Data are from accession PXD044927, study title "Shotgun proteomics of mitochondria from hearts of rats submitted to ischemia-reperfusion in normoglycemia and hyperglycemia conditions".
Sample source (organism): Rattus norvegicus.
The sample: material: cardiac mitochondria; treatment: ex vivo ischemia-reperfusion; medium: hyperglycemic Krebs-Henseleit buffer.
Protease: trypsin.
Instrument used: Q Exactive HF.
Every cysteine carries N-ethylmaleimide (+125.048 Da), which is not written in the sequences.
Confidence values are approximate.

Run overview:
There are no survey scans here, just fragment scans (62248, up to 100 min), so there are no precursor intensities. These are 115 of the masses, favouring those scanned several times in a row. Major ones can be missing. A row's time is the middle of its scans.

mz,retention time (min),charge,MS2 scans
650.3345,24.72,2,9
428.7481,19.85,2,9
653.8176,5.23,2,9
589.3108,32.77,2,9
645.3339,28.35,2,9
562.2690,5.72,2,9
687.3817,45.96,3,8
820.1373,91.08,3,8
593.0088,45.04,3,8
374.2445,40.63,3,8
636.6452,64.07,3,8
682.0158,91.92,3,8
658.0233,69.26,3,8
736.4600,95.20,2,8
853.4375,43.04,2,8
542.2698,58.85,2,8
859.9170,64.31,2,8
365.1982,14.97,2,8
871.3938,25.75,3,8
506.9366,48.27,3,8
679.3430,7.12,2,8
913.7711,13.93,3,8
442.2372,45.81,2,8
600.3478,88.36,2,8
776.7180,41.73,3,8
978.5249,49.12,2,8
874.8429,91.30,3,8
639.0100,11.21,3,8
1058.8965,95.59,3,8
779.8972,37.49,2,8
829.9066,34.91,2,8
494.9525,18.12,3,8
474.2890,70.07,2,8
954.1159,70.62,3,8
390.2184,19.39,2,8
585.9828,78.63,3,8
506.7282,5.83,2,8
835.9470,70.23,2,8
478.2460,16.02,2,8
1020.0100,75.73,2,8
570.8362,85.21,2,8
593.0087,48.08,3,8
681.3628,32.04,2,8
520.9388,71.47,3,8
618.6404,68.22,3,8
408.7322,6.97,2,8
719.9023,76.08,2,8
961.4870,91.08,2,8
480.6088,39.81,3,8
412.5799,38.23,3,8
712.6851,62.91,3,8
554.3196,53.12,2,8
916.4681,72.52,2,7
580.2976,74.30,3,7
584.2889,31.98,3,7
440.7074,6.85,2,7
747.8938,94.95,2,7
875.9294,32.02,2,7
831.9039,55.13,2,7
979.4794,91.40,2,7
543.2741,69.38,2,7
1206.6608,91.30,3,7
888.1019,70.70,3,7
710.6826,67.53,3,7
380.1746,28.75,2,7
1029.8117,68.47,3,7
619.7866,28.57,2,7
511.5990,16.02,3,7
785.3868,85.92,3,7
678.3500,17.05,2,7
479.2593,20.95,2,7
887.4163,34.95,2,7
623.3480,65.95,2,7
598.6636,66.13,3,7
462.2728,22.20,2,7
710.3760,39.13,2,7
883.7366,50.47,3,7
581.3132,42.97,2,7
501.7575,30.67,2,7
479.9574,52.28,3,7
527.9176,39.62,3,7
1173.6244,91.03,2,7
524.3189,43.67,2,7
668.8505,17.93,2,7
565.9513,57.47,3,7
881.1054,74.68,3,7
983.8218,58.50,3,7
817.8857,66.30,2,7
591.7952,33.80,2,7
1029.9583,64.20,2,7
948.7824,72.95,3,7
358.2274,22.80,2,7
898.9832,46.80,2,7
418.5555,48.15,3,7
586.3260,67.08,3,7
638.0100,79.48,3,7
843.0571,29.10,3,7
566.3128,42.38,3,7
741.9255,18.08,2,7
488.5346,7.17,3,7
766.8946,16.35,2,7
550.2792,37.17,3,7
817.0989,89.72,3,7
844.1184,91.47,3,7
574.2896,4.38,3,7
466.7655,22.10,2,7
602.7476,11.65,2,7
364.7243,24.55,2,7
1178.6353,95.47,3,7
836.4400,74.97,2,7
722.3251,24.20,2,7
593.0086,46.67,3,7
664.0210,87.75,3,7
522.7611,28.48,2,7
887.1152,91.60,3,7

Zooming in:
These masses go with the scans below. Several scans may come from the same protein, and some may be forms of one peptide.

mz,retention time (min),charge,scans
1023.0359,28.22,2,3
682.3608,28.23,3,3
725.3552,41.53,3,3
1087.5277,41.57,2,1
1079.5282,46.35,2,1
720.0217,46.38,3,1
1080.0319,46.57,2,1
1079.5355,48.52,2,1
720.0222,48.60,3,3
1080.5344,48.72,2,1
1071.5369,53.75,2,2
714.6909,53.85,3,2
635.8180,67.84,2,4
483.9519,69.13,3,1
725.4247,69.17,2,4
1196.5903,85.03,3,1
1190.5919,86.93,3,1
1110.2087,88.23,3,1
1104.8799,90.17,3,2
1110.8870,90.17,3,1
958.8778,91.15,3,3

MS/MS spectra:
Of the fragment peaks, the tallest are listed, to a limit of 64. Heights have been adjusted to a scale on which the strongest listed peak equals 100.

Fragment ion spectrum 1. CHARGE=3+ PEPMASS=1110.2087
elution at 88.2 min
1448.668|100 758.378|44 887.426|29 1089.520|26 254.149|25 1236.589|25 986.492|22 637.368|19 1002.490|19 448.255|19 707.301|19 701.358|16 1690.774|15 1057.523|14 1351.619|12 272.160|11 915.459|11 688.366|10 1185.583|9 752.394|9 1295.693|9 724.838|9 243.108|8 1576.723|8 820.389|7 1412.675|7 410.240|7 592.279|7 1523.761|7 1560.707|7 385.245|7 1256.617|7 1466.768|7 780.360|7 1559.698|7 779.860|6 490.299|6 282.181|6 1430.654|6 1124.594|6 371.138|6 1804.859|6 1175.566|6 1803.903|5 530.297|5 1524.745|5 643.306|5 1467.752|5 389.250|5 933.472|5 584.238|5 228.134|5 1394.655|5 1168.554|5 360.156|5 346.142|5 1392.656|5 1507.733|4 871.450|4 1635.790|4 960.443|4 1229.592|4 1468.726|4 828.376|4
Best match: GTLLYGTPTM(ox)FVDILNQPDFSSYDFTTIR - 0.99
Protein: Medium-chain acyl-CoA ligase ACSF2, mitochondrial (Acsf2, Q499N5)
Annotation: y3 389.250, y4 490.299, y5 637.368, y6 752.394, y7 915.459, y8 1002.490, y9 1089.520, y10 1236.589, y11 1351.619, y12 1448.668, y12²⁺ 724.838, y13 1576.723, y14 1690.774, y27³⁺ 1057.523, b3 272.160, b4 385.245, b13 1412.675, y12-H2O 1430.654, y13-NH3 1559.698, y13-H2O²⁺ 779.860, y13-NH3²⁺ 780.360, b3-H2O 254.149, b5-H2O 530.297, b7-H2O 688.366, b13-H2O 1394.655, internal LN 228.134, internal NQ 243.108, internal PTM(ox) 346.142, internal PDF 360.156, internal PTM(ox)FV 592.279, y13-NH3 isotope 1560.707

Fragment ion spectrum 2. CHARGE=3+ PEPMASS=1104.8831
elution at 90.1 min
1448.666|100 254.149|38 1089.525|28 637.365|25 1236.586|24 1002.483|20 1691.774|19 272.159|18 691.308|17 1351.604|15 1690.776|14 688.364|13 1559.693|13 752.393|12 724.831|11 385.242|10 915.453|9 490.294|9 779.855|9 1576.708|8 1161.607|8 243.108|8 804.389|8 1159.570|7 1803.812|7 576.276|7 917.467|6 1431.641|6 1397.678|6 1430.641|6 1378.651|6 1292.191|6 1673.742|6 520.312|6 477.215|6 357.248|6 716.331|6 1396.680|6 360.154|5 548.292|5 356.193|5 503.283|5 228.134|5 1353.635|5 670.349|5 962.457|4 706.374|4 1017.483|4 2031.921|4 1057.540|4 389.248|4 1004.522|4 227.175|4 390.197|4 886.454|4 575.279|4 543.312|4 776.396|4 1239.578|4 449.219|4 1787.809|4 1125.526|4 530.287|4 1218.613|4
Compared with scan 1, the neutral mass is about 15.98 Da lighter. Recurring here: that scan's y8, y9, y10, y11, y12, y12²⁺, y13 and y14. Moved by the same mass: scan 1's b13 to 1396.680.
Best match: GTLLYGTPTMFVDILNQPDFSSYDFTTIR - 0.90
Protein: Medium-chain acyl-CoA ligase ACSF2, mitochondrial (Acsf2, Q499N5)
Annotation: y3 389.248, y4 490.294, y5 637.365, y6 752.393, y7 915.453, y8 1002.483, y9 1089.525, y10 1236.586, y11 1351.604, y12 1448.666, y12²⁺ 724.831, y13 1576.708, y14 1690.776, b3 272.159, b4 385.242, b7 706.374, b13 1396.680, y7-H2O²⁺ 449.219, y12-H2O 1430.641, y12-NH3 1431.641, y12-NH3²⁺ 716.331, y13-NH3 1559.693, y13-H2O²⁺ 779.855, y14-NH3 1673.742, b3-H2O 254.149, b5-H2O 530.287, b7-H2O 688.364, b9-H2O 886.454, b13-H2O 1378.651, a4 357.248, internal LL 227.175, internal LN 228.134, internal NQ 243.108, internal LNQ 356.193, internal PDF 360.154, internal PTMF 477.215, internal PTMFVD 691.308, b13 isotope 1397.678, y14 isotope 1691.774

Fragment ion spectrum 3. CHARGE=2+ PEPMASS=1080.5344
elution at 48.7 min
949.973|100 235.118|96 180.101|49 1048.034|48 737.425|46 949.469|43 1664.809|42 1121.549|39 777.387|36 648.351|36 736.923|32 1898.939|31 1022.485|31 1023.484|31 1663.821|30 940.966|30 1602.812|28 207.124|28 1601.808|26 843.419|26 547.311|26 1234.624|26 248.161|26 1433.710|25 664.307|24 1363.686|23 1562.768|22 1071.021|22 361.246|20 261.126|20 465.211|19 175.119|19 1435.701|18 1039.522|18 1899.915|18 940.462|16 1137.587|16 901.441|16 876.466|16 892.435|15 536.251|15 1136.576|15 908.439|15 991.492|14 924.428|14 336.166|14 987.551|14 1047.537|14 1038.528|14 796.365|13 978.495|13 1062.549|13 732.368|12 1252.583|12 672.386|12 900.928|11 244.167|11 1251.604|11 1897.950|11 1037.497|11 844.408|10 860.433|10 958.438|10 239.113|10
Best match: IM(ox)PHTEAQIVNMETGELTK picked at isotope +2 - 0.99
Protein: Medium-chain acyl-CoA ligase ACSF2, mitochondrial (Acsf2, Q499N5)
Annotation: y2 248.161, y3 361.246, y5 547.311, y6 648.351, y7 777.387, y8 908.439, y9 1022.485, y10 1121.549, y11 1234.624, y13 1433.710, y14 1562.768, y15 1663.821, y16²⁺ 900.928, y17 1897.950, y17²⁺ 949.469, b2 261.126, b7 796.365, b8 924.428, b9 1037.497, b10 1136.576, y16-NH3²⁺ 892.435, y17-H2O²⁺ 940.462, y17-NH3²⁺ 940.966, b7-CH4SO 732.368, p-NH3²⁺ 1071.021, internal PHT 336.166, internal PHTE 465.211, internal PHTEAQ 664.307, y17²⁺ isotope 949.973, y9 isotope 1023.484, b10 isotope 1137.587, y17 isotope 1898.939

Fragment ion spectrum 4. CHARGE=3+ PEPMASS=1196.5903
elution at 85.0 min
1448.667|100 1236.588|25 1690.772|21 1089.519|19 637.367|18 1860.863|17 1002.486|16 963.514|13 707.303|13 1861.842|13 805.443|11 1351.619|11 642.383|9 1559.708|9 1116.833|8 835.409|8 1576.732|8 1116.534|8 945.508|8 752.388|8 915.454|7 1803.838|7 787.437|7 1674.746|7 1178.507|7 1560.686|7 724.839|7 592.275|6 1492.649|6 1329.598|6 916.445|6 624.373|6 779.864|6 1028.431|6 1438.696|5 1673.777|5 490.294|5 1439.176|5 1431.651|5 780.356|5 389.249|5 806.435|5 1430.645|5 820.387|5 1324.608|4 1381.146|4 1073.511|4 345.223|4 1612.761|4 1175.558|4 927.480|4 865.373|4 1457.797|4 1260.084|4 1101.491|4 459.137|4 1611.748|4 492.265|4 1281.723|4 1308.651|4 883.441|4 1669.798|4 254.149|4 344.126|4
Best match: EKGTLLYGTPTM(ox)FVDILNQPDFSSYDFTTIR picked at isotope +2 - 0.98
Protein: Medium-chain acyl-CoA ligase ACSF2, mitochondrial (Acsf2, Q499N5)
Annotation: y3 389.249, y4 490.294, y5 637.367, y6 752.388, y7 915.454, y8 1002.486, y9 1089.519, y10 1236.588, y11 1351.619, y12 1448.667, y12²⁺ 724.839, y13 1576.732, y14 1690.772, y15 1803.838, b6 642.383, b7 805.443, b9 963.514, b12 1308.651, b15 1669.798, b15²⁺ 835.409, y12-H2O 1430.645, y12-NH3 1431.651, y13-NH3 1559.708, y13-H2O²⁺ 779.864, y13-NH3²⁺ 780.356, b6-H2O 624.373, b7-H2O 787.437, b9-H2O 945.508, b13-NH3 1438.696, b16-NH3²⁺ 883.441, internal PTM(ox)FV 592.275, internal PTM(ox)FVD 707.303

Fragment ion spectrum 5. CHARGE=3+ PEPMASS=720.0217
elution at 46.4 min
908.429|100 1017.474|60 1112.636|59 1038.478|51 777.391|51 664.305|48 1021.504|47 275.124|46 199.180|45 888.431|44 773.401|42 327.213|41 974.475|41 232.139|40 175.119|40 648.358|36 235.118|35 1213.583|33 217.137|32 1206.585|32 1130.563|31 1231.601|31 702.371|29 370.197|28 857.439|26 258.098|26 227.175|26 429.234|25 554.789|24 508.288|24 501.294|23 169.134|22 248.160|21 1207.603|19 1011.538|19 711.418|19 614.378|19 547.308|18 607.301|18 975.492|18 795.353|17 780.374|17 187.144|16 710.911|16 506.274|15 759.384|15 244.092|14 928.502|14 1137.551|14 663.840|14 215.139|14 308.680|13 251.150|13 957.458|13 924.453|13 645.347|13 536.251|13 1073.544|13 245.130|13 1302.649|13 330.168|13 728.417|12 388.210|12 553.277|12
Best match: IMPHTEAQIVNM(ox)ETGELTK - 0.99
Protein: Medium-chain acyl-CoA ligase ACSF2, mitochondrial (Acsf2, Q499N5)
Annotation: y2 248.160, y5 547.308, y6 648.358, y7 777.391, y9 1038.478, y10 1137.551, y17²⁺ 957.458, b2 245.130, b7 780.374, b8 908.429, b9 1021.504, y7-H2O 759.384, y9-CH4SO 974.475, y10-CH4SO 1073.544, a2 217.137, internal PHTEAQ 664.305

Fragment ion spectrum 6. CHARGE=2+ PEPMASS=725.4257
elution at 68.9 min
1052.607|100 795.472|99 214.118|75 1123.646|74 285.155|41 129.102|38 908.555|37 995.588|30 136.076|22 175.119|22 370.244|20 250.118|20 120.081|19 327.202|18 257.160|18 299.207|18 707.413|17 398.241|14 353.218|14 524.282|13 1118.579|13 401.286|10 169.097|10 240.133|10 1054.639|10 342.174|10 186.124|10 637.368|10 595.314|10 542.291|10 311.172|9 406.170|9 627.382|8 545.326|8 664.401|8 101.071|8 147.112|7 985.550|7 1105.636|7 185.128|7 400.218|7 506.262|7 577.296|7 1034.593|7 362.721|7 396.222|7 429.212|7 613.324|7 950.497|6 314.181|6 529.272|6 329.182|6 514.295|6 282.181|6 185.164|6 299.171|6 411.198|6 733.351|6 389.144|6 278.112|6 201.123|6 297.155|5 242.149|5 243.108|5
Best match: GGVIAGSLAPPELIR - 0.99
Protein: Medium-chain acyl-CoA ligase ACSF2, mitochondrial (Acsf2, Q499N5)
Annotation: y1 175.119, y3 401.286, y5 627.382, y7 795.472, y8 908.555, y9 995.588, y10 1052.607, y11 1123.646, b3 214.118, b4 327.202, b5 398.241, b7 542.291, y6-NH3 707.413, y10-H2O 1034.593, y11-H2O 1105.636, b7-H2O 524.282, b8-H2O 637.368, a3 186.124, a4 299.207, a5 370.244, a7 514.295, internal AP 169.097, internal IA 185.128, internal SL 201.123, internal IAG 242.149, internal LAP 282.181, internal IAGS 329.182

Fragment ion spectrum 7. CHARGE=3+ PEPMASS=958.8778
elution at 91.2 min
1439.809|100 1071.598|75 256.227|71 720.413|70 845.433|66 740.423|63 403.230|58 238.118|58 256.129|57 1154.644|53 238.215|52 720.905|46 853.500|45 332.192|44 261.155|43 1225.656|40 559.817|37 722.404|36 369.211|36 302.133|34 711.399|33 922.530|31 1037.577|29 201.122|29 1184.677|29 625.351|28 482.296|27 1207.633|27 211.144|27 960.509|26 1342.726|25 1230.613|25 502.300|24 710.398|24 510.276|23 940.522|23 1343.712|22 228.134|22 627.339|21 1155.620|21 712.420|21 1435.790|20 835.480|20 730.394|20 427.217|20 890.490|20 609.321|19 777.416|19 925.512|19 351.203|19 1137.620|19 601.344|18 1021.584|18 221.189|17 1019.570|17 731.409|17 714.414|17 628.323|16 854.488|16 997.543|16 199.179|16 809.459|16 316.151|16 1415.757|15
Best match: LPDLTTVISVDAPLPGTLLLDEVVAAGGK - 0.98
Protein: Medium-chain acyl-CoA ligase ACSF2, mitochondrial (Acsf2, Q499N5)
Annotation: y3 261.155, y4 332.192, y5 403.230, y6 502.300, y9 845.433, y11 1071.598, y12 1184.677, y15 1439.809, y15²⁺ 720.413, b2 211.144, b7 740.423, b8 853.500, b9 940.522, b11 1154.644, b12 1225.656, b14 1435.790, y15-H2O²⁺ 711.399, b7-H2O 722.404, b8-H2O 835.480, b9-H2O 922.530, b10-H2O 1021.584, b12-H2O 1207.633, a7 712.420, internal TV 201.122, internal PGT-H2O 238.118, internal PGT 256.129, internal SVD 302.133, internal LPGT 369.211, internal PDLT 427.217, internal PGTLL 482.296

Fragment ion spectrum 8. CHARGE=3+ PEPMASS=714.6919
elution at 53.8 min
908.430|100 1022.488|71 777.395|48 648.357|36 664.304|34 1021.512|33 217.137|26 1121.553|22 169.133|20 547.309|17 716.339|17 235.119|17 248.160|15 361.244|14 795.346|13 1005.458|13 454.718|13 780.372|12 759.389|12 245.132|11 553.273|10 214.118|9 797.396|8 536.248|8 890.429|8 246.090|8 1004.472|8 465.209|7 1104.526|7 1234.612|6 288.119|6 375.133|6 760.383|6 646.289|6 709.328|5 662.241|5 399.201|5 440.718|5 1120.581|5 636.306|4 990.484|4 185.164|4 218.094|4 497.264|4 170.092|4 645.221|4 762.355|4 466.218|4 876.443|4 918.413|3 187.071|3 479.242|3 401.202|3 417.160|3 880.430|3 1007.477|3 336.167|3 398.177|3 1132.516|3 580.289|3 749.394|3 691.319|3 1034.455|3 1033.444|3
Relative to scan 5, this peptide measures about 15.99 Da lighter. The peaks in common include scan 5's b2, b7, b8, b9, y2, y5, y6 and y7. Shifted by that mass: scan 5's y9 to 1022.488, y10 to 1121.553.
Best match: IMPHTEAQIVNMETGELTK - 0.99
Protein: Medium-chain acyl-CoA ligase ACSF2, mitochondrial (Acsf2, Q499N5)
Annotation: y2 248.160, y3 361.244, y5 547.309, y6 648.357, y7 777.395, y9 1022.488, y10 1121.553, b2 245.132, b4 479.242, b5 580.289, b6 709.328, b7 780.372, b8 908.430, b8²⁺ 454.718, b9 1021.512, b10 1120.581, b11 1234.612, y7-H2O 759.389, y7-NH3 760.383, y9-NH3 1005.458, y10-NH3 1104.526, b6-H2O 691.319, b7-H2O 762.355, b8-H2O 890.429, b9-NH3 1004.472, a2 217.137, a8 880.430, internal GE 187.071, internal VN 214.118, internal NM-CO 218.094, internal PH 235.119, internal NM 246.090, internal ETG 288.119, internal PHT 336.167, internal NME 375.133, internal TGEL 401.202, internal ETGE 417.160, internal PHTE 465.209, internal PHTEA 536.248, internal PHTEAQ 664.304

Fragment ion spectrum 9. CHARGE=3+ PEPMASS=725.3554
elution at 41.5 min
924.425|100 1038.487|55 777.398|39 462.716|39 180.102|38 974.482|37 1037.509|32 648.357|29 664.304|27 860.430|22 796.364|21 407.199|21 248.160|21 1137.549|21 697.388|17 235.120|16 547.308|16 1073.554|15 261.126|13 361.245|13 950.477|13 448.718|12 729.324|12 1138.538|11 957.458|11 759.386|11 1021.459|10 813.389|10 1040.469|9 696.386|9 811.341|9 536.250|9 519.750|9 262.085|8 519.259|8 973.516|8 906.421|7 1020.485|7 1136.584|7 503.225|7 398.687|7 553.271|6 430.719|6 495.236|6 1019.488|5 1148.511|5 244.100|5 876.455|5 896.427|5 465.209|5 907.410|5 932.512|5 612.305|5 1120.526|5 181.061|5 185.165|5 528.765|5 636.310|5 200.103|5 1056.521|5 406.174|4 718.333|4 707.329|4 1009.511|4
Relative to scan 5, the neutral mass is about 16.00 Da heavier. The peaks in common include that scan's y2, y5, y6, y7, y9, y10 and y17²⁺. Moved by the same mass: scan 5's b2 to 261.126, b7 to 796.364, b8 to 924.425, b9 to 1037.509.
Best match: IM(ox)PHTEAQIVNM(ox)ETGELTK - 0.98
Protein: Medium-chain acyl-CoA ligase ACSF2, mitochondrial (Acsf2, Q499N5)
Annotation: y2 248.160, y3 361.245, y5 547.308, y6 648.357, y7 777.398, y9 1038.487, y10 1137.549, y17²⁺ 957.458, b2 261.126, b4 495.236, b7 796.364, b7²⁺ 398.687, b8 924.425, b8²⁺ 462.716, b9 1037.509, b9²⁺ 519.259, b10 1136.584, b16²⁺ 907.410, y7-H2O 759.386, y9-CH4SO 974.482, y9-NH3 1021.459, y10-CH4SO 1073.554, y10-NH3 1120.526, b8-CH4SO 860.430, b8-H2O 906.421, b9-CH4SO 973.516, b9-H2O 1019.488, b9-NH3 1020.485, a8 896.427, a9 1009.511, internal AQ 200.103, internal PH 235.120, internal NM(ox) 262.085, internal PHTE 465.209, internal PHTEA 536.250, internal PHTEAQ 664.304

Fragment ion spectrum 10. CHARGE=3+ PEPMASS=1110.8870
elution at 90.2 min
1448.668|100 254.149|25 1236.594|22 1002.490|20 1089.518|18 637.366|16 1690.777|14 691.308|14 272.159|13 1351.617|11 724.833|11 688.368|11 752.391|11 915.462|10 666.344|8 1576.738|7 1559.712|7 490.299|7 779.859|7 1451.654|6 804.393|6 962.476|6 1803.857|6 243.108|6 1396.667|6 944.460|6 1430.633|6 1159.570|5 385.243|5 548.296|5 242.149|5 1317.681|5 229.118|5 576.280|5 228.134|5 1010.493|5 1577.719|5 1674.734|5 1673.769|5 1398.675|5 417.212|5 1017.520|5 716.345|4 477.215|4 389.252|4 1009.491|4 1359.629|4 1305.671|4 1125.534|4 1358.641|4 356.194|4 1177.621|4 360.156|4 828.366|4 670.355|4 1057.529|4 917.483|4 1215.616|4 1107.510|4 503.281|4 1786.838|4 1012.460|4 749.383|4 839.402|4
Best match: GTLLYGTPTM(ox)FVDILNQPDFSSYDFTTIR picked at isotope +2 - 0.90
Protein: Medium-chain acyl-CoA ligase ACSF2, mitochondrial (Acsf2, Q499N5)
Annotation: y3 389.252, y4 490.299, y5 637.366, y6 752.391, y7 915.462, y8 1002.490, y9 1089.518, y10 1236.594, y11 1351.617, y12 1448.668, y12²⁺ 724.833, y13 1576.738, y14 1690.777, y15 1803.857, b3 272.159, b4 385.243, y12-H2O 1430.633, y13-NH3 1559.712, y13-H2O²⁺ 779.859, y14-NH3 1673.769, y15-NH3 1786.838, y18-NH3²⁺ 1057.529, b3-H2O 254.149, b7-H2O 688.368, internal LN 228.134, internal DI 229.118, internal NQ 243.108, internal LNQ 356.194, internal PDF 360.156

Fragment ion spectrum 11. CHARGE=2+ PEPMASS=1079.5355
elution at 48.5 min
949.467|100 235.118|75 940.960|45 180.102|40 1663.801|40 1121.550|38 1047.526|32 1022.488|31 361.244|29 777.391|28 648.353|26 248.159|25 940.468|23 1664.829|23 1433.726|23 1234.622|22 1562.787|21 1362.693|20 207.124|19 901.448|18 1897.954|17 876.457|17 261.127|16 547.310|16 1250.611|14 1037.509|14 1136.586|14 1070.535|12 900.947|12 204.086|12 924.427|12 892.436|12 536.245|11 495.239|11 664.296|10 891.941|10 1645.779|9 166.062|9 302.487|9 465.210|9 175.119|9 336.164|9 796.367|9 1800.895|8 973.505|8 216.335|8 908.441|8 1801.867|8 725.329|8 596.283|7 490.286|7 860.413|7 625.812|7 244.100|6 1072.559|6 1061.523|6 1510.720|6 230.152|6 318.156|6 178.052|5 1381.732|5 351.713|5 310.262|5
Same neutral mass as scan 5, at another charge, but 2 min later. A modification may sit on another residue here, which would move the fragments between the two sites. The peaks in common include that scan's y2, y5, y6 and y7.
Best match: IM(ox)PHTEAQIVNMETGELTK - 0.90
Protein: Medium-chain acyl-CoA ligase ACSF2, mitochondrial (Acsf2, Q499N5)
Annotation: y2 248.159, y3 361.244, y4 490.286, y5 547.310, y6 648.353, y7 777.391, y8 908.441, y9 1022.488, y10 1121.550, y11 1234.622, y12 1362.693, y13 1433.726, y14 1562.787, y15 1663.801, y16 1800.895, y16²⁺ 900.947, y17 1897.954, y17²⁺ 949.467, b2 261.127, b4 495.239, b5 596.283, b6 725.329, b7 796.367, b8 924.427, b9 1037.509, b10 1136.586, b11 1250.611, b11²⁺ 625.812, b13 1510.720, y2-H2O 230.152, y16-H2O²⁺ 891.941, y16-NH3²⁺ 892.436, y17-H2O²⁺ 940.468, y17-NH3²⁺ 940.960, b9-CH4SO 973.505, p-CH4SO²⁺ 1047.526, p-H2O²⁺ 1070.535, internal PH-CO 207.124, internal PH 235.118, internal PHT-H2O 318.156, internal PHT 336.164, internal PHTE 465.210, internal PHTEA 536.245, y16²⁺ isotope 901.448

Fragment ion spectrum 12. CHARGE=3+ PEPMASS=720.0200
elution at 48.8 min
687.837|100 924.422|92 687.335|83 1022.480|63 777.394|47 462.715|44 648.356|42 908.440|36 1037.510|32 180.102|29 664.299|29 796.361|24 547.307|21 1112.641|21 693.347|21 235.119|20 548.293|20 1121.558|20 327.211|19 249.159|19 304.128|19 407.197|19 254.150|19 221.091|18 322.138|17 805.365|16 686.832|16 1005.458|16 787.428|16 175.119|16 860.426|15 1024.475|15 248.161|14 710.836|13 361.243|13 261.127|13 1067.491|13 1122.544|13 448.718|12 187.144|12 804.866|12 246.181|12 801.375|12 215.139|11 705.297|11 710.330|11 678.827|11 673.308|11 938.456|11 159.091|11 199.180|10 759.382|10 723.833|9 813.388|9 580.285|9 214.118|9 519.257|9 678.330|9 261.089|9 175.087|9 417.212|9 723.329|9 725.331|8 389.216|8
The same precursor as scan 5, but 2 min later. A modification may sit on another residue here, which would move the fragments between the two sites. Recurring here: scan 5's y2, y5, y6 and y7.
Best match: IM(ox)PHTEAQIVNMETGELTK - 0.99
Protein: Medium-chain acyl-CoA ligase ACSF2, mitochondrial (Acsf2, Q499N5)
Annotation: y2 248.161, y3 361.243, y5 547.307, y6 648.356, y7 777.394, y8 908.440, y9 1022.480, y10 1121.558, b2 261.127, b6 725.331, b7 796.361, b8 924.422, b8²⁺ 462.715, b9 1037.510, b9²⁺ 519.257, y7-H2O 759.382, y9-NH3 1005.458, b8-CH4SO 860.426, internal PHTEAQ 664.299

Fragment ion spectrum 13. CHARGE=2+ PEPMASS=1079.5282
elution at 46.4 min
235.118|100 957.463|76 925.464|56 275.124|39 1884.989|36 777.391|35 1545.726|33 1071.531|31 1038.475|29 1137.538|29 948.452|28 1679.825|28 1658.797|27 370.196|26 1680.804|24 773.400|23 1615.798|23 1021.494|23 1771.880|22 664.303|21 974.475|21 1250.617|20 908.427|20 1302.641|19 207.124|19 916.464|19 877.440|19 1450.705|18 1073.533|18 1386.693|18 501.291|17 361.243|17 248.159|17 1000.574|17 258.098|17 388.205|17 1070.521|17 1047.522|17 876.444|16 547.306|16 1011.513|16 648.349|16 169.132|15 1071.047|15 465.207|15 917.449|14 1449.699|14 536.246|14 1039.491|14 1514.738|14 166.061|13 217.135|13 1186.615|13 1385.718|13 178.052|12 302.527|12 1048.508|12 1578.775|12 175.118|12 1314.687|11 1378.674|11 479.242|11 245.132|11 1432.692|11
The same neutral mass as scan 5, in a different charge state and at about the same time. Recurring here: scan 5's b9, y2, y5, y6, y7, y9, y10 and y17²⁺.
Best match: IMPHTEAQIVNM(ox)ETGELTK - 0.99
Protein: Medium-chain acyl-CoA ligase ACSF2, mitochondrial (Acsf2, Q499N5)
Annotation: y2 248.159, y3 361.243, y5 547.306, y6 648.349, y7 777.391, y9 1038.475, y10 1137.538, y11 1250.617, y12 1378.674, y13 1449.699, y14 1578.775, y15 1679.825, y17²⁺ 957.463, b2 245.132, b4 479.242, b8 908.427, b9 1021.494, y9-CH4SO 974.475, y12-CH4SO 1314.687, y13-CH4SO 1385.718, y13-NH3 1432.692, y17-CH4SO²⁺ 925.464, y17-H2O²⁺ 948.452, a2 217.135, p-CH4SO²⁺ 1047.522, p-H2O²⁺ 1070.521, internal PHTE 465.207, internal PHTEA 536.246, internal PHTEAQ 664.303, y13 isotope 1450.705

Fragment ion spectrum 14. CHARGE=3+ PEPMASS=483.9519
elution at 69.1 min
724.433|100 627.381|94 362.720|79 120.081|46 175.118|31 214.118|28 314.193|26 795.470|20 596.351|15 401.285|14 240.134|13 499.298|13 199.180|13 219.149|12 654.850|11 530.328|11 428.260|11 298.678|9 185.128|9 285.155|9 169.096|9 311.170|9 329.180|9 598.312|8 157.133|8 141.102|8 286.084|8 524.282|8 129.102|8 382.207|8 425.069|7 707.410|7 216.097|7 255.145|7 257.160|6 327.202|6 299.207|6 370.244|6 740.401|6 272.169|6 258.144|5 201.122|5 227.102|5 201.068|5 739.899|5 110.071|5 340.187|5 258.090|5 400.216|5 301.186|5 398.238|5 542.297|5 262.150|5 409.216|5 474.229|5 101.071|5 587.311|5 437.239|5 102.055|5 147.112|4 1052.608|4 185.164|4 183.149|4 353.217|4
The same neutral mass as scan 6, in a different charge state and at about the same time. Recurring here: that scan's b4, b5, b7, y1, y3, y5, y7 and y10.
Best match: GGVIAGSLAPPELIR - 0.99
Protein: Medium-chain acyl-CoA ligase ACSF2, mitochondrial (Acsf2, Q499N5)
Annotation: y1 175.118, y3 401.285, y4 530.328, y5 627.381, y5²⁺ 314.193, y6 724.433, y6²⁺ 362.720, y7 795.470, y10 1052.608, b3 214.118, b4 327.202, b5 398.238, b7 542.297, y6-NH3 707.410, b7-H2O 524.282, a4 299.207, a5 370.244, internal AP-CO 141.102, internal IA-CO 157.133, internal AP 169.096, internal IA 185.128, internal SL 201.122, internal AGS 216.097, internal PE 227.102, internal GSL-H2O 240.134, internal GSL 258.144, internal IAGS 329.180, internal PEL 340.187, internal PPEL 437.239, immonium E 102.055

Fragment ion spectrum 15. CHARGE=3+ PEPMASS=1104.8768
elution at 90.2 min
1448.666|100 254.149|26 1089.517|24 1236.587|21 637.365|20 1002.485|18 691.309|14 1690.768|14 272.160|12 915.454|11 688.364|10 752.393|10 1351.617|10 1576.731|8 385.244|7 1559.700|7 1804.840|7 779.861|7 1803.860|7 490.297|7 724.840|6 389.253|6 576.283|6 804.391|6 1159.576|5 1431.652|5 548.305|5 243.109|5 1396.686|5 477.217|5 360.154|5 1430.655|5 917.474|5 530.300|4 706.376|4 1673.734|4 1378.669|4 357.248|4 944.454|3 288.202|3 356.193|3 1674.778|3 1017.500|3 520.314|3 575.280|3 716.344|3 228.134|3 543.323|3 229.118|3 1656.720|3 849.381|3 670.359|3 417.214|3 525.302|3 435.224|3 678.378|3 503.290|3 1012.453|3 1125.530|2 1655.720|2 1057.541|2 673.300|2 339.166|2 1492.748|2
The same precursor as scan 2 and at about the same time. Shared peaks include scan 2's y8, y9, y10, y11, y12, y12²⁺, y13 and y14.
Best match: GTLLYGTPTMFVDILNQPDFSSYDFTTIR - 0.99
Protein: Medium-chain acyl-CoA ligase ACSF2, mitochondrial (Acsf2, Q499N5)
Annotation: y2 288.202, y3 389.253, y4 490.297, y5 637.365, y6 752.393, y7 915.454, y8 1002.485, y9 1089.517, y10 1236.587, y11 1351.617, y12 1448.666, y12²⁺ 724.840, y13 1576.731, y14 1690.768, y15 1803.860, b3 272.160, b4 385.244, b5 548.305, b7 706.376, b13 1396.686, y12-H2O 1430.655, y12-NH3 1431.652, y13-NH3 1559.700, y13-H2O²⁺ 779.861, y14-NH3 1673.734, b3-H2O 254.149, b5-H2O 530.300, b7-H2O 688.364, b10-H2O 1017.500, b13-H2O 1378.669, a4 357.248, a5 520.314, a7 678.378, internal LN 228.134, internal DI 229.118, internal NQ 243.109, internal LNQ 356.193, internal PDF 360.154, internal LYGT 435.224, internal PTMF 477.217, internal PTMFV 576.283, internal PTMFVD 691.309

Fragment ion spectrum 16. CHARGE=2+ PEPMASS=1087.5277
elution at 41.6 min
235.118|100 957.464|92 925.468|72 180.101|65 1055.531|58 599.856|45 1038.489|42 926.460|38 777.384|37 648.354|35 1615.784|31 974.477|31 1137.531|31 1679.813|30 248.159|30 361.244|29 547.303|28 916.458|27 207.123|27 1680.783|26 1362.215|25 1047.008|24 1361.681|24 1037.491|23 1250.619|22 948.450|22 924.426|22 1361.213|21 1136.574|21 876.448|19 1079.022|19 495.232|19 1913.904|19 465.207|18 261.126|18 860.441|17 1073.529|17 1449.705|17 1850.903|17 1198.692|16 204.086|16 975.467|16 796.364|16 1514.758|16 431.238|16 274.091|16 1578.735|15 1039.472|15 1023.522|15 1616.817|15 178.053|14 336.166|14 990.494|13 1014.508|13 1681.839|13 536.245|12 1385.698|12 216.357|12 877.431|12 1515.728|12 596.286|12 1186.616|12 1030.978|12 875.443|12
The same neutral mass as scan 9, at another charge and at about the same time. Shared peaks include scan 9's y2, y3, y5, y6, y7, y9, y10 and y17²⁺.
Best match: IM(ox)PHTEAQIVNM(ox)ETGELTK - 0.99
Protein: Medium-chain acyl-CoA ligase ACSF2, mitochondrial (Acsf2, Q499N5)
Annotation: y2 248.159, y3 361.244, y5 547.303, y6 648.354, y7 777.384, y9 1038.489, y10 1137.531, y13 1449.705, y15 1679.813, y17 1913.904, y17²⁺ 957.464, y18²⁺ 1030.978, b2 261.126, b4 495.232, b5 596.286, b7 796.364, b8 924.426, b9 1037.491, b10 1136.574, b11 1250.619, y9-CH4SO 974.477, y12-NH3 1361.681, y14-CH4SO 1514.758, y17-CH4SO²⁺ 925.468, y17-H2O²⁺ 948.450, b4-CH4SO 431.238, b11-CH4SO 1186.616, p-CH4SO²⁺ 1055.531, p-NH3²⁺ 1079.022, internal PHT 336.166, internal PHTE 465.207, internal PHTEA 536.245

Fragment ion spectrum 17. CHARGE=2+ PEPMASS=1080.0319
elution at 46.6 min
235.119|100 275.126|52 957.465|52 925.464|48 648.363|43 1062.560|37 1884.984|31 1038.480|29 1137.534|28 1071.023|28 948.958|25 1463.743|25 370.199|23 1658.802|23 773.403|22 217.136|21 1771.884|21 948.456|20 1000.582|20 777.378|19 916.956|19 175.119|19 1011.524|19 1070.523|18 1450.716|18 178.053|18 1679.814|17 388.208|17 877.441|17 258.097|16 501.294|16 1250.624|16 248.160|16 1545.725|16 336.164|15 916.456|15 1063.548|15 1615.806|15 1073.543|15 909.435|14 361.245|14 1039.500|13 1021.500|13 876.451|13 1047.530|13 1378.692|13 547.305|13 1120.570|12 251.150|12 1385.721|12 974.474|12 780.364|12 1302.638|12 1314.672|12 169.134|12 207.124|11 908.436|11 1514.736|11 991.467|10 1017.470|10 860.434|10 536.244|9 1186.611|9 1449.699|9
Best match: IMPHTEAQIVNM(ox)ETGELTK picked at isotope +1 - 0.99
Protein: Medium-chain acyl-CoA ligase ACSF2, mitochondrial (Acsf2, Q499N5)
Annotation: y2 248.160, y3 361.245, y5 547.305, y6 648.363, y9 1038.480, y10 1137.534, y11 1250.624, y12 1378.692, y13 1449.699, y15 1679.814, y17²⁺ 957.465, b7 780.364, b8 908.436, b9 1021.500, b10 1120.570, y8-CH4SO 860.434, y9-CH4SO 974.474, y10-CH4SO 1073.543, y13-CH4SO 1385.721, y15-CH4SO 1615.806, y17-CH4SO²⁺ 925.464, y17-H2O²⁺ 948.456, y17-NH3²⁺ 948.958, a2 217.136, p-CH4SO²⁺ 1047.530, p-H2O²⁺ 1070.523, p-NH3²⁺ 1071.023, internal PHT 336.164, internal PHTEA 536.244, b8 isotope 909.435

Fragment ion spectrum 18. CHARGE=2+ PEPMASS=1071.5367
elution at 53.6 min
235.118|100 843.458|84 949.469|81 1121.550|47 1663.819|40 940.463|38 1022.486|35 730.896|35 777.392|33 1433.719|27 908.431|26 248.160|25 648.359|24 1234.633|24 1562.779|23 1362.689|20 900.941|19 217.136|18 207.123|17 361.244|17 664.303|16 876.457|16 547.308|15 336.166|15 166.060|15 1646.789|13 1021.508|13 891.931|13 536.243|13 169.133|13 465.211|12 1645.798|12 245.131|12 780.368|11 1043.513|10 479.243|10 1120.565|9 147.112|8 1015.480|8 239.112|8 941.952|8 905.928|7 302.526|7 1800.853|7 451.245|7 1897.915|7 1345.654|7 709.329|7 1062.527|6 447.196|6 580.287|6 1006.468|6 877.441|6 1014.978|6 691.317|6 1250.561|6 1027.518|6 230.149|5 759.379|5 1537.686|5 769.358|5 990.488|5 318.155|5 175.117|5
Same neutral mass as scan 8, in a different charge state and at about the same time. Recurring here: that scan's b11, y2, y3, y5, y6, y7, y9 and y10.
Best match: IMPHTEAQIVNMETGELTK - 0.99
Protein: Medium-chain acyl-CoA ligase ACSF2, mitochondrial (Acsf2, Q499N5)
Annotation: y1 147.112, y2 248.160, y3 361.244, y5 547.308, y6 648.359, y7 777.392, y9 1022.486, y10 1121.550, y12 1362.689, y13 1433.719, y14 1562.779, y15 1663.819, y16 1800.853, y16²⁺ 900.941, y17 1897.915, y17²⁺ 949.469, y18²⁺ 1014.978, b2 245.131, b4 479.243, b5 580.287, b6 709.329, b7 780.368, b8 908.431, b9 1021.508, b10 1120.565, b11 1234.633, y2-H2O 230.149, y7-H2O 759.379, y12-NH3 1345.654, y15-H2O 1645.798, y15-NH3 1646.789, y16-H2O²⁺ 891.931, y17-H2O²⁺ 940.463, y18-NH3²⁺ 1006.468, b6-H2O 691.317, a2 217.136, a4 451.245, p-H2O²⁺ 1062.527, internal PH-CO 207.123, internal PH 235.118, internal HT 239.112, internal PHT-H2O 318.155, internal PHT 336.166, internal PHTE 465.211, internal PHTEA 536.243, internal PHTEAQ 664.303, y18²⁺ isotope 1015.480

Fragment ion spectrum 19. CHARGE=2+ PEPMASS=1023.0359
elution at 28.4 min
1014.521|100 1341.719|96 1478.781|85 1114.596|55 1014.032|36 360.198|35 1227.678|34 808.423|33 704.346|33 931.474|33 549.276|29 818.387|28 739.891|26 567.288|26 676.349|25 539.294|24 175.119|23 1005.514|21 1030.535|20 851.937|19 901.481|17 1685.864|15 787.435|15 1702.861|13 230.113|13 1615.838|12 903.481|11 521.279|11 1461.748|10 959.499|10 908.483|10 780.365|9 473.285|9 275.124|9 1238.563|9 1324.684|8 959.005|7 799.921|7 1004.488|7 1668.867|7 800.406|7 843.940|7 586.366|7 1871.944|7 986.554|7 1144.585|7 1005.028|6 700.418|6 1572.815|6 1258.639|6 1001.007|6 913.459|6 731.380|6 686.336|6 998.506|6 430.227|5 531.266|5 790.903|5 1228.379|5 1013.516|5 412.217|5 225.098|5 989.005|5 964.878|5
Best match: GATLSHHNIVNNSNLIGQR - 0.99
Protein: Medium-chain acyl-CoA ligase ACSF2, mitochondrial (Acsf2, Q499N5)
Annotation: y1 175.119, y3 360.198, y4 473.285, y5 586.366, y7 787.435, y8 901.481, y10 1114.596, y11 1227.678, y12 1341.719, y13 1478.781, y13²⁺ 739.891, y14 1615.838, y14²⁺ 808.423, y15 1702.861, y15²⁺ 851.937, y16²⁺ 908.483, y17²⁺ 959.005, b3 230.113, b5 430.227, b6 567.288, b7 704.346, b8 818.387, b9 931.474, b10 1030.535, b11 1144.585, b12 1258.639, b16 1685.864, y9-NH3 998.506, y12-NH3 1324.684, y13-NH3 1461.748, y13-NH3²⁺ 731.380, b5-H2O 412.217, b6-H2O 549.276, b7-H2O 686.336, b9-H2O 913.459, b10-NH3 1013.516, a6 539.294, a7 676.349, a9 903.481, p-H2O²⁺ 1014.032, p-NH3²⁺ 1014.521, internal SH 225.098, internal HH 275.124, y17²⁺ isotope 959.499

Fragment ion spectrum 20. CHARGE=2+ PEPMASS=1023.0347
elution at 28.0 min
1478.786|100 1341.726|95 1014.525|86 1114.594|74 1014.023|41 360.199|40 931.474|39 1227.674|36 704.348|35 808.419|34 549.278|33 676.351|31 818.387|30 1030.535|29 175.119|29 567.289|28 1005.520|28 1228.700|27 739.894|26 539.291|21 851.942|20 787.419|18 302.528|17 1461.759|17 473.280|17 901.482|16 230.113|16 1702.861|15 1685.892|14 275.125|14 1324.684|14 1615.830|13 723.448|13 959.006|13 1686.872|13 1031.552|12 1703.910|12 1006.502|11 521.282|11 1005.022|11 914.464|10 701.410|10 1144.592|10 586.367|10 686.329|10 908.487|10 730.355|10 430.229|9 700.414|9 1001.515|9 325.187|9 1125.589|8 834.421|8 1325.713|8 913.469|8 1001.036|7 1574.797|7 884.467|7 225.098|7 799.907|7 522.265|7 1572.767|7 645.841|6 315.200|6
Same precursor as scan 19 and at about the same time. Recurring here: scan 19's y13, y13²⁺, y14, y14²⁺, y15, y15²⁺, y16²⁺ and y17²⁺.
Best match: GATLSHHNIVNNSNLIGQR - 0.99
Protein: Medium-chain acyl-CoA ligase ACSF2, mitochondrial (Acsf2, Q499N5)
Annotation: y1 175.119, y3 360.199, y4 473.280, y5 586.367, y6 700.414, y8 901.482, y10 1114.594, y11 1227.674, y12 1341.726, y13 1478.786, y13²⁺ 739.894, y14 1615.830, y14²⁺ 808.419, y15 1702.861, y15²⁺ 851.942, y16²⁺ 908.487, y17²⁺ 959.006, b3 230.113, b5 430.229, b6 567.289, b7 704.348, b8 818.387, b9 931.474, b10 1030.535, b11 1144.592, b14²⁺ 730.355, b15 1572.767, b16 1685.892, y8-NH3 884.467, y12-NH3 1324.684, y13-NH3 1461.759, y14-NH3²⁺ 799.907, b4-H2O 325.187, b6-H2O 549.278, b7-H2O 686.329, b9-H2O 913.469, b9-NH3 914.464, b16-H2O²⁺ 834.421, a6 539.291, a7 676.351, p-H2O²⁺ 1014.023, p-NH3²⁺ 1014.525, internal SH 225.098, internal HH 275.125

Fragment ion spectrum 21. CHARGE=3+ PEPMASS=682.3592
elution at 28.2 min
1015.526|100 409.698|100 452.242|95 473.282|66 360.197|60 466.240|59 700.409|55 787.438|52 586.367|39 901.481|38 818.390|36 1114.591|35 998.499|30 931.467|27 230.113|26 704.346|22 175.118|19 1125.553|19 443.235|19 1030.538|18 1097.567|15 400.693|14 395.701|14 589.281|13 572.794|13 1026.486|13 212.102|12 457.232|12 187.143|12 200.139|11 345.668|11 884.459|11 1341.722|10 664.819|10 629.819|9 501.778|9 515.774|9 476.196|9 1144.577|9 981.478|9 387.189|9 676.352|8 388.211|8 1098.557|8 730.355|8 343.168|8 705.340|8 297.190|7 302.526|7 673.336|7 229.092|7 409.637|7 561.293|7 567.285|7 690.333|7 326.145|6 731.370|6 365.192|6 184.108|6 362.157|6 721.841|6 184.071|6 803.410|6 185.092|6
The same neutral mass as scan 20, in a different charge state and at about the same time. Recurring here: that scan's y1, y3, y4, y5, y6, y8, y10 and y12.
Best match: GATLSHHNIVNNSNLIGQR - 0.99
Protein: Medium-chain acyl-CoA ligase ACSF2, mitochondrial (Acsf2, Q499N5)
Annotation: y1 175.118, y3 360.197, y4 473.282, y5 586.367, y6 700.409, y7 787.438, y8 901.481, y9 1015.526, y10 1114.591, y12 1341.722, b3 230.113, b6 567.285, b7 704.346, b8 818.390, b8²⁺ 409.698, b9 931.467, b9²⁺ 466.240, b10 1030.538, b10²⁺ 515.774, b11 1144.577, b11²⁺ 572.794, b12²⁺ 629.819, b13²⁺ 673.336, b14²⁺ 730.355, y3-NH3 343.168, y8-NH3 884.459, y9-NH3 998.499, y10-NH3 1097.567, y13-NH3²⁺ 731.370, b3-H2O 212.102, b8-H2O²⁺ 400.693, b9-H2O²⁺ 457.232, b13-NH3²⁺ 664.819, b14-NH3²⁺ 721.841, p-H2O³⁺ 676.352, internal NN 229.092, internal SHH 362.157, internal HNI 365.192, internal SHHN 476.196

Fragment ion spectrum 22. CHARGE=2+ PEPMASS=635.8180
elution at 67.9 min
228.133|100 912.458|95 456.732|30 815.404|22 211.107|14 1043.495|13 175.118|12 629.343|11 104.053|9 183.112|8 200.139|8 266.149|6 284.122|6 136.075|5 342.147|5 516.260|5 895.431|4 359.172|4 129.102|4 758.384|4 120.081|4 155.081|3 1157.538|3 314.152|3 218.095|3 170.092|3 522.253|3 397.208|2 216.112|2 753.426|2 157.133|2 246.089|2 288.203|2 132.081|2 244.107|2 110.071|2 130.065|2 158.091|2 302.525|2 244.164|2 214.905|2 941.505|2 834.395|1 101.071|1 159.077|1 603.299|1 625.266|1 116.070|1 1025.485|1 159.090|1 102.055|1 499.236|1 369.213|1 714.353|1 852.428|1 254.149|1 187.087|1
Best match: LNMPGELCIR - 0.99
Protein: Medium-chain acyl-CoA ligase ACSF2, mitochondrial (Acsf2, Q499N5)
Annotation: y1 175.118, y2 288.203, y3 516.260, y4 629.343, y5 758.384, y6 815.404, y7 912.458, y7²⁺ 456.732, y8 1043.495, y8²⁺ 522.253, y9 1157.538, b2 228.133, b3 359.172, y1-NH3 158.091, y3-NH3 499.236, y7-NH3 895.431, y8-H2O 1025.485, b2-NH3 211.107, b3-NH3 342.147, b6-NH3 625.266, a2 200.139, internal PG 155.081, internal NM-CO 218.095, internal NM 246.089, internal PGE 284.122, internal PGEL 397.208, immonium E 102.055, immonium M 104.053

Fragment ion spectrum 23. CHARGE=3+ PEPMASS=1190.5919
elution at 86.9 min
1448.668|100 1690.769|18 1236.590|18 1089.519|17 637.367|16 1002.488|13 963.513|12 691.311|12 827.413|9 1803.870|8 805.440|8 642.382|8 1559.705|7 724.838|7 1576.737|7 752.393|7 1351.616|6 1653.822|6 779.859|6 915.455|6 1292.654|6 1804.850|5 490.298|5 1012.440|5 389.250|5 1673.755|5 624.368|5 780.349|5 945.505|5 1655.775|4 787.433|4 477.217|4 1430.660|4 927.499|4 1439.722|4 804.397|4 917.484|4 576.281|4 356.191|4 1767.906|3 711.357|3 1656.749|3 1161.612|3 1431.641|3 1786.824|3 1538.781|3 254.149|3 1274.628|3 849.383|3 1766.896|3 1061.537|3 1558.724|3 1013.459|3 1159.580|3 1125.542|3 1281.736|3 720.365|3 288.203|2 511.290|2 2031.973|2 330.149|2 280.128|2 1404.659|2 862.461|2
Compared with scan 2, this peptide measures about 257.13 Da heavier. The peaks in common include that scan's y8, y9, y10, y11, y12, y12²⁺, y13 and y14. Shifted by that mass: that scan's b4 to 642.382 (b6 here), b7 to 963.513 (b9 here), b13 to 1653.822 (b15 here).
Best match: EKGTLLYGTPTMFVDILNQPDFSSYDFTTIR - 0.99
Protein: Medium-chain acyl-CoA ligase ACSF2, mitochondrial (Acsf2, Q499N5)
Annotation: y2 288.203, y3 389.250, y4 490.298, y5 637.367, y6 752.393, y7 915.455, y8 1002.488, y9 1089.519, y10 1236.590, y11 1351.616, y12 1448.668, y12²⁺ 724.838, y13 1576.737, y14 1690.769, y17 2031.973, b6 642.382, b7 805.440, b8 862.461, b9 963.513, b11 1161.612, b12 1292.654, b13 1439.722, b13²⁺ 720.365, b14 1538.781, b15 1653.822, b15²⁺ 827.413, b16 1766.896, y12-H2O 1430.660, y12-NH3 1431.641, y13-H2O 1558.724, y13-NH3 1559.705, y13-H2O²⁺ 779.859, y13-NH3²⁺ 780.349, y14-NH3 1673.755, y15-NH3 1786.824, b5-H2O 511.290, b6-H2O 624.368, b7-H2O 787.433, b9-H2O 945.505, b13-H2O²⁺ 711.357, internal PTM 330.149, internal LNQ 356.191, internal PTMF 477.217, internal PTMFV 576.281, internal PTMFVD 691.311, b16 isotope 1767.906

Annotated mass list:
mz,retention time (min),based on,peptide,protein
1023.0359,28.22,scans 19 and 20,GATLSHHNIVNNSNLIGQR,Acsf2
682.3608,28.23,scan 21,GATLSHHNIVNNSNLIGQR,Acsf2
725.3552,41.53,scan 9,IM(ox)PHTEAQIVNM(ox)ETGELTK,Acsf2
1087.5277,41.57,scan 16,IM(ox)PHTEAQIVNM(ox)ETGELTK,Acsf2
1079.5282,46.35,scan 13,IMPHTEAQIVNM(ox)ETGELTK,Acsf2
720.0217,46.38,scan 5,IMPHTEAQIVNM(ox)ETGELTK,Acsf2
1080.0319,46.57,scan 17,IMPHTEAQIVNM(ox)ETGELTK picked at isotope +1,Acsf2
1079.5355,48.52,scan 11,IM(ox)PHTEAQIVNMETGELTK,Acsf2
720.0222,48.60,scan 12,IM(ox)PHTEAQIVNMETGELTK,Acsf2
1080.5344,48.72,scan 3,IM(ox)PHTEAQIVNMETGELTK picked at isotope +2,Acsf2
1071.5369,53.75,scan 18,IMPHTEAQIVNMETGELTK,Acsf2
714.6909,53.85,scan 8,IMPHTEAQIVNMETGELTK,Acsf2
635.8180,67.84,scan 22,LNMPGELCIR,Acsf2
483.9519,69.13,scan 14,GGVIAGSLAPPELIR,Acsf2
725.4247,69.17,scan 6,GGVIAGSLAPPELIR,Acsf2
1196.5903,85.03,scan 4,EKGTLLYGTPTM(ox)FVDILNQPDFSSYDFTTIR picked at isotope +2,Acsf2
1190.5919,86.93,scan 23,EKGTLLYGTPTMFVDILNQPDFSSYDFTTIR,Acsf2
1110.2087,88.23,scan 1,GTLLYGTPTM(ox)FVDILNQPDFSSYDFTTIR,Acsf2
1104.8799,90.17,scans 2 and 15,GTLLYGTPTMFVDILNQPDFSSYDFTTIR,Acsf2
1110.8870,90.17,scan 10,GTLLYGTPTM(ox)FVDILNQPDFSSYDFTTIR picked at isotope +2,Acsf2
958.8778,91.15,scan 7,LPDLTTVISVDAPLPGTLLLDEVVAAGGK,Acsf2

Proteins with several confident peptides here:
- Scans 1, 2, 3, 4, 5, 6, 7, 8, 9, 10, 11, 12, 13, 14, 15, 16, 17, 18, 19, 20, 21, 22 and 23: 7 peptides of Medium-chain acyl-CoA ligase ACSF2, mitochondrial (Acsf2, Q499N5). These scans cover residues 210-238, 272-290, 348-393 and 436-464 of its 615 residues.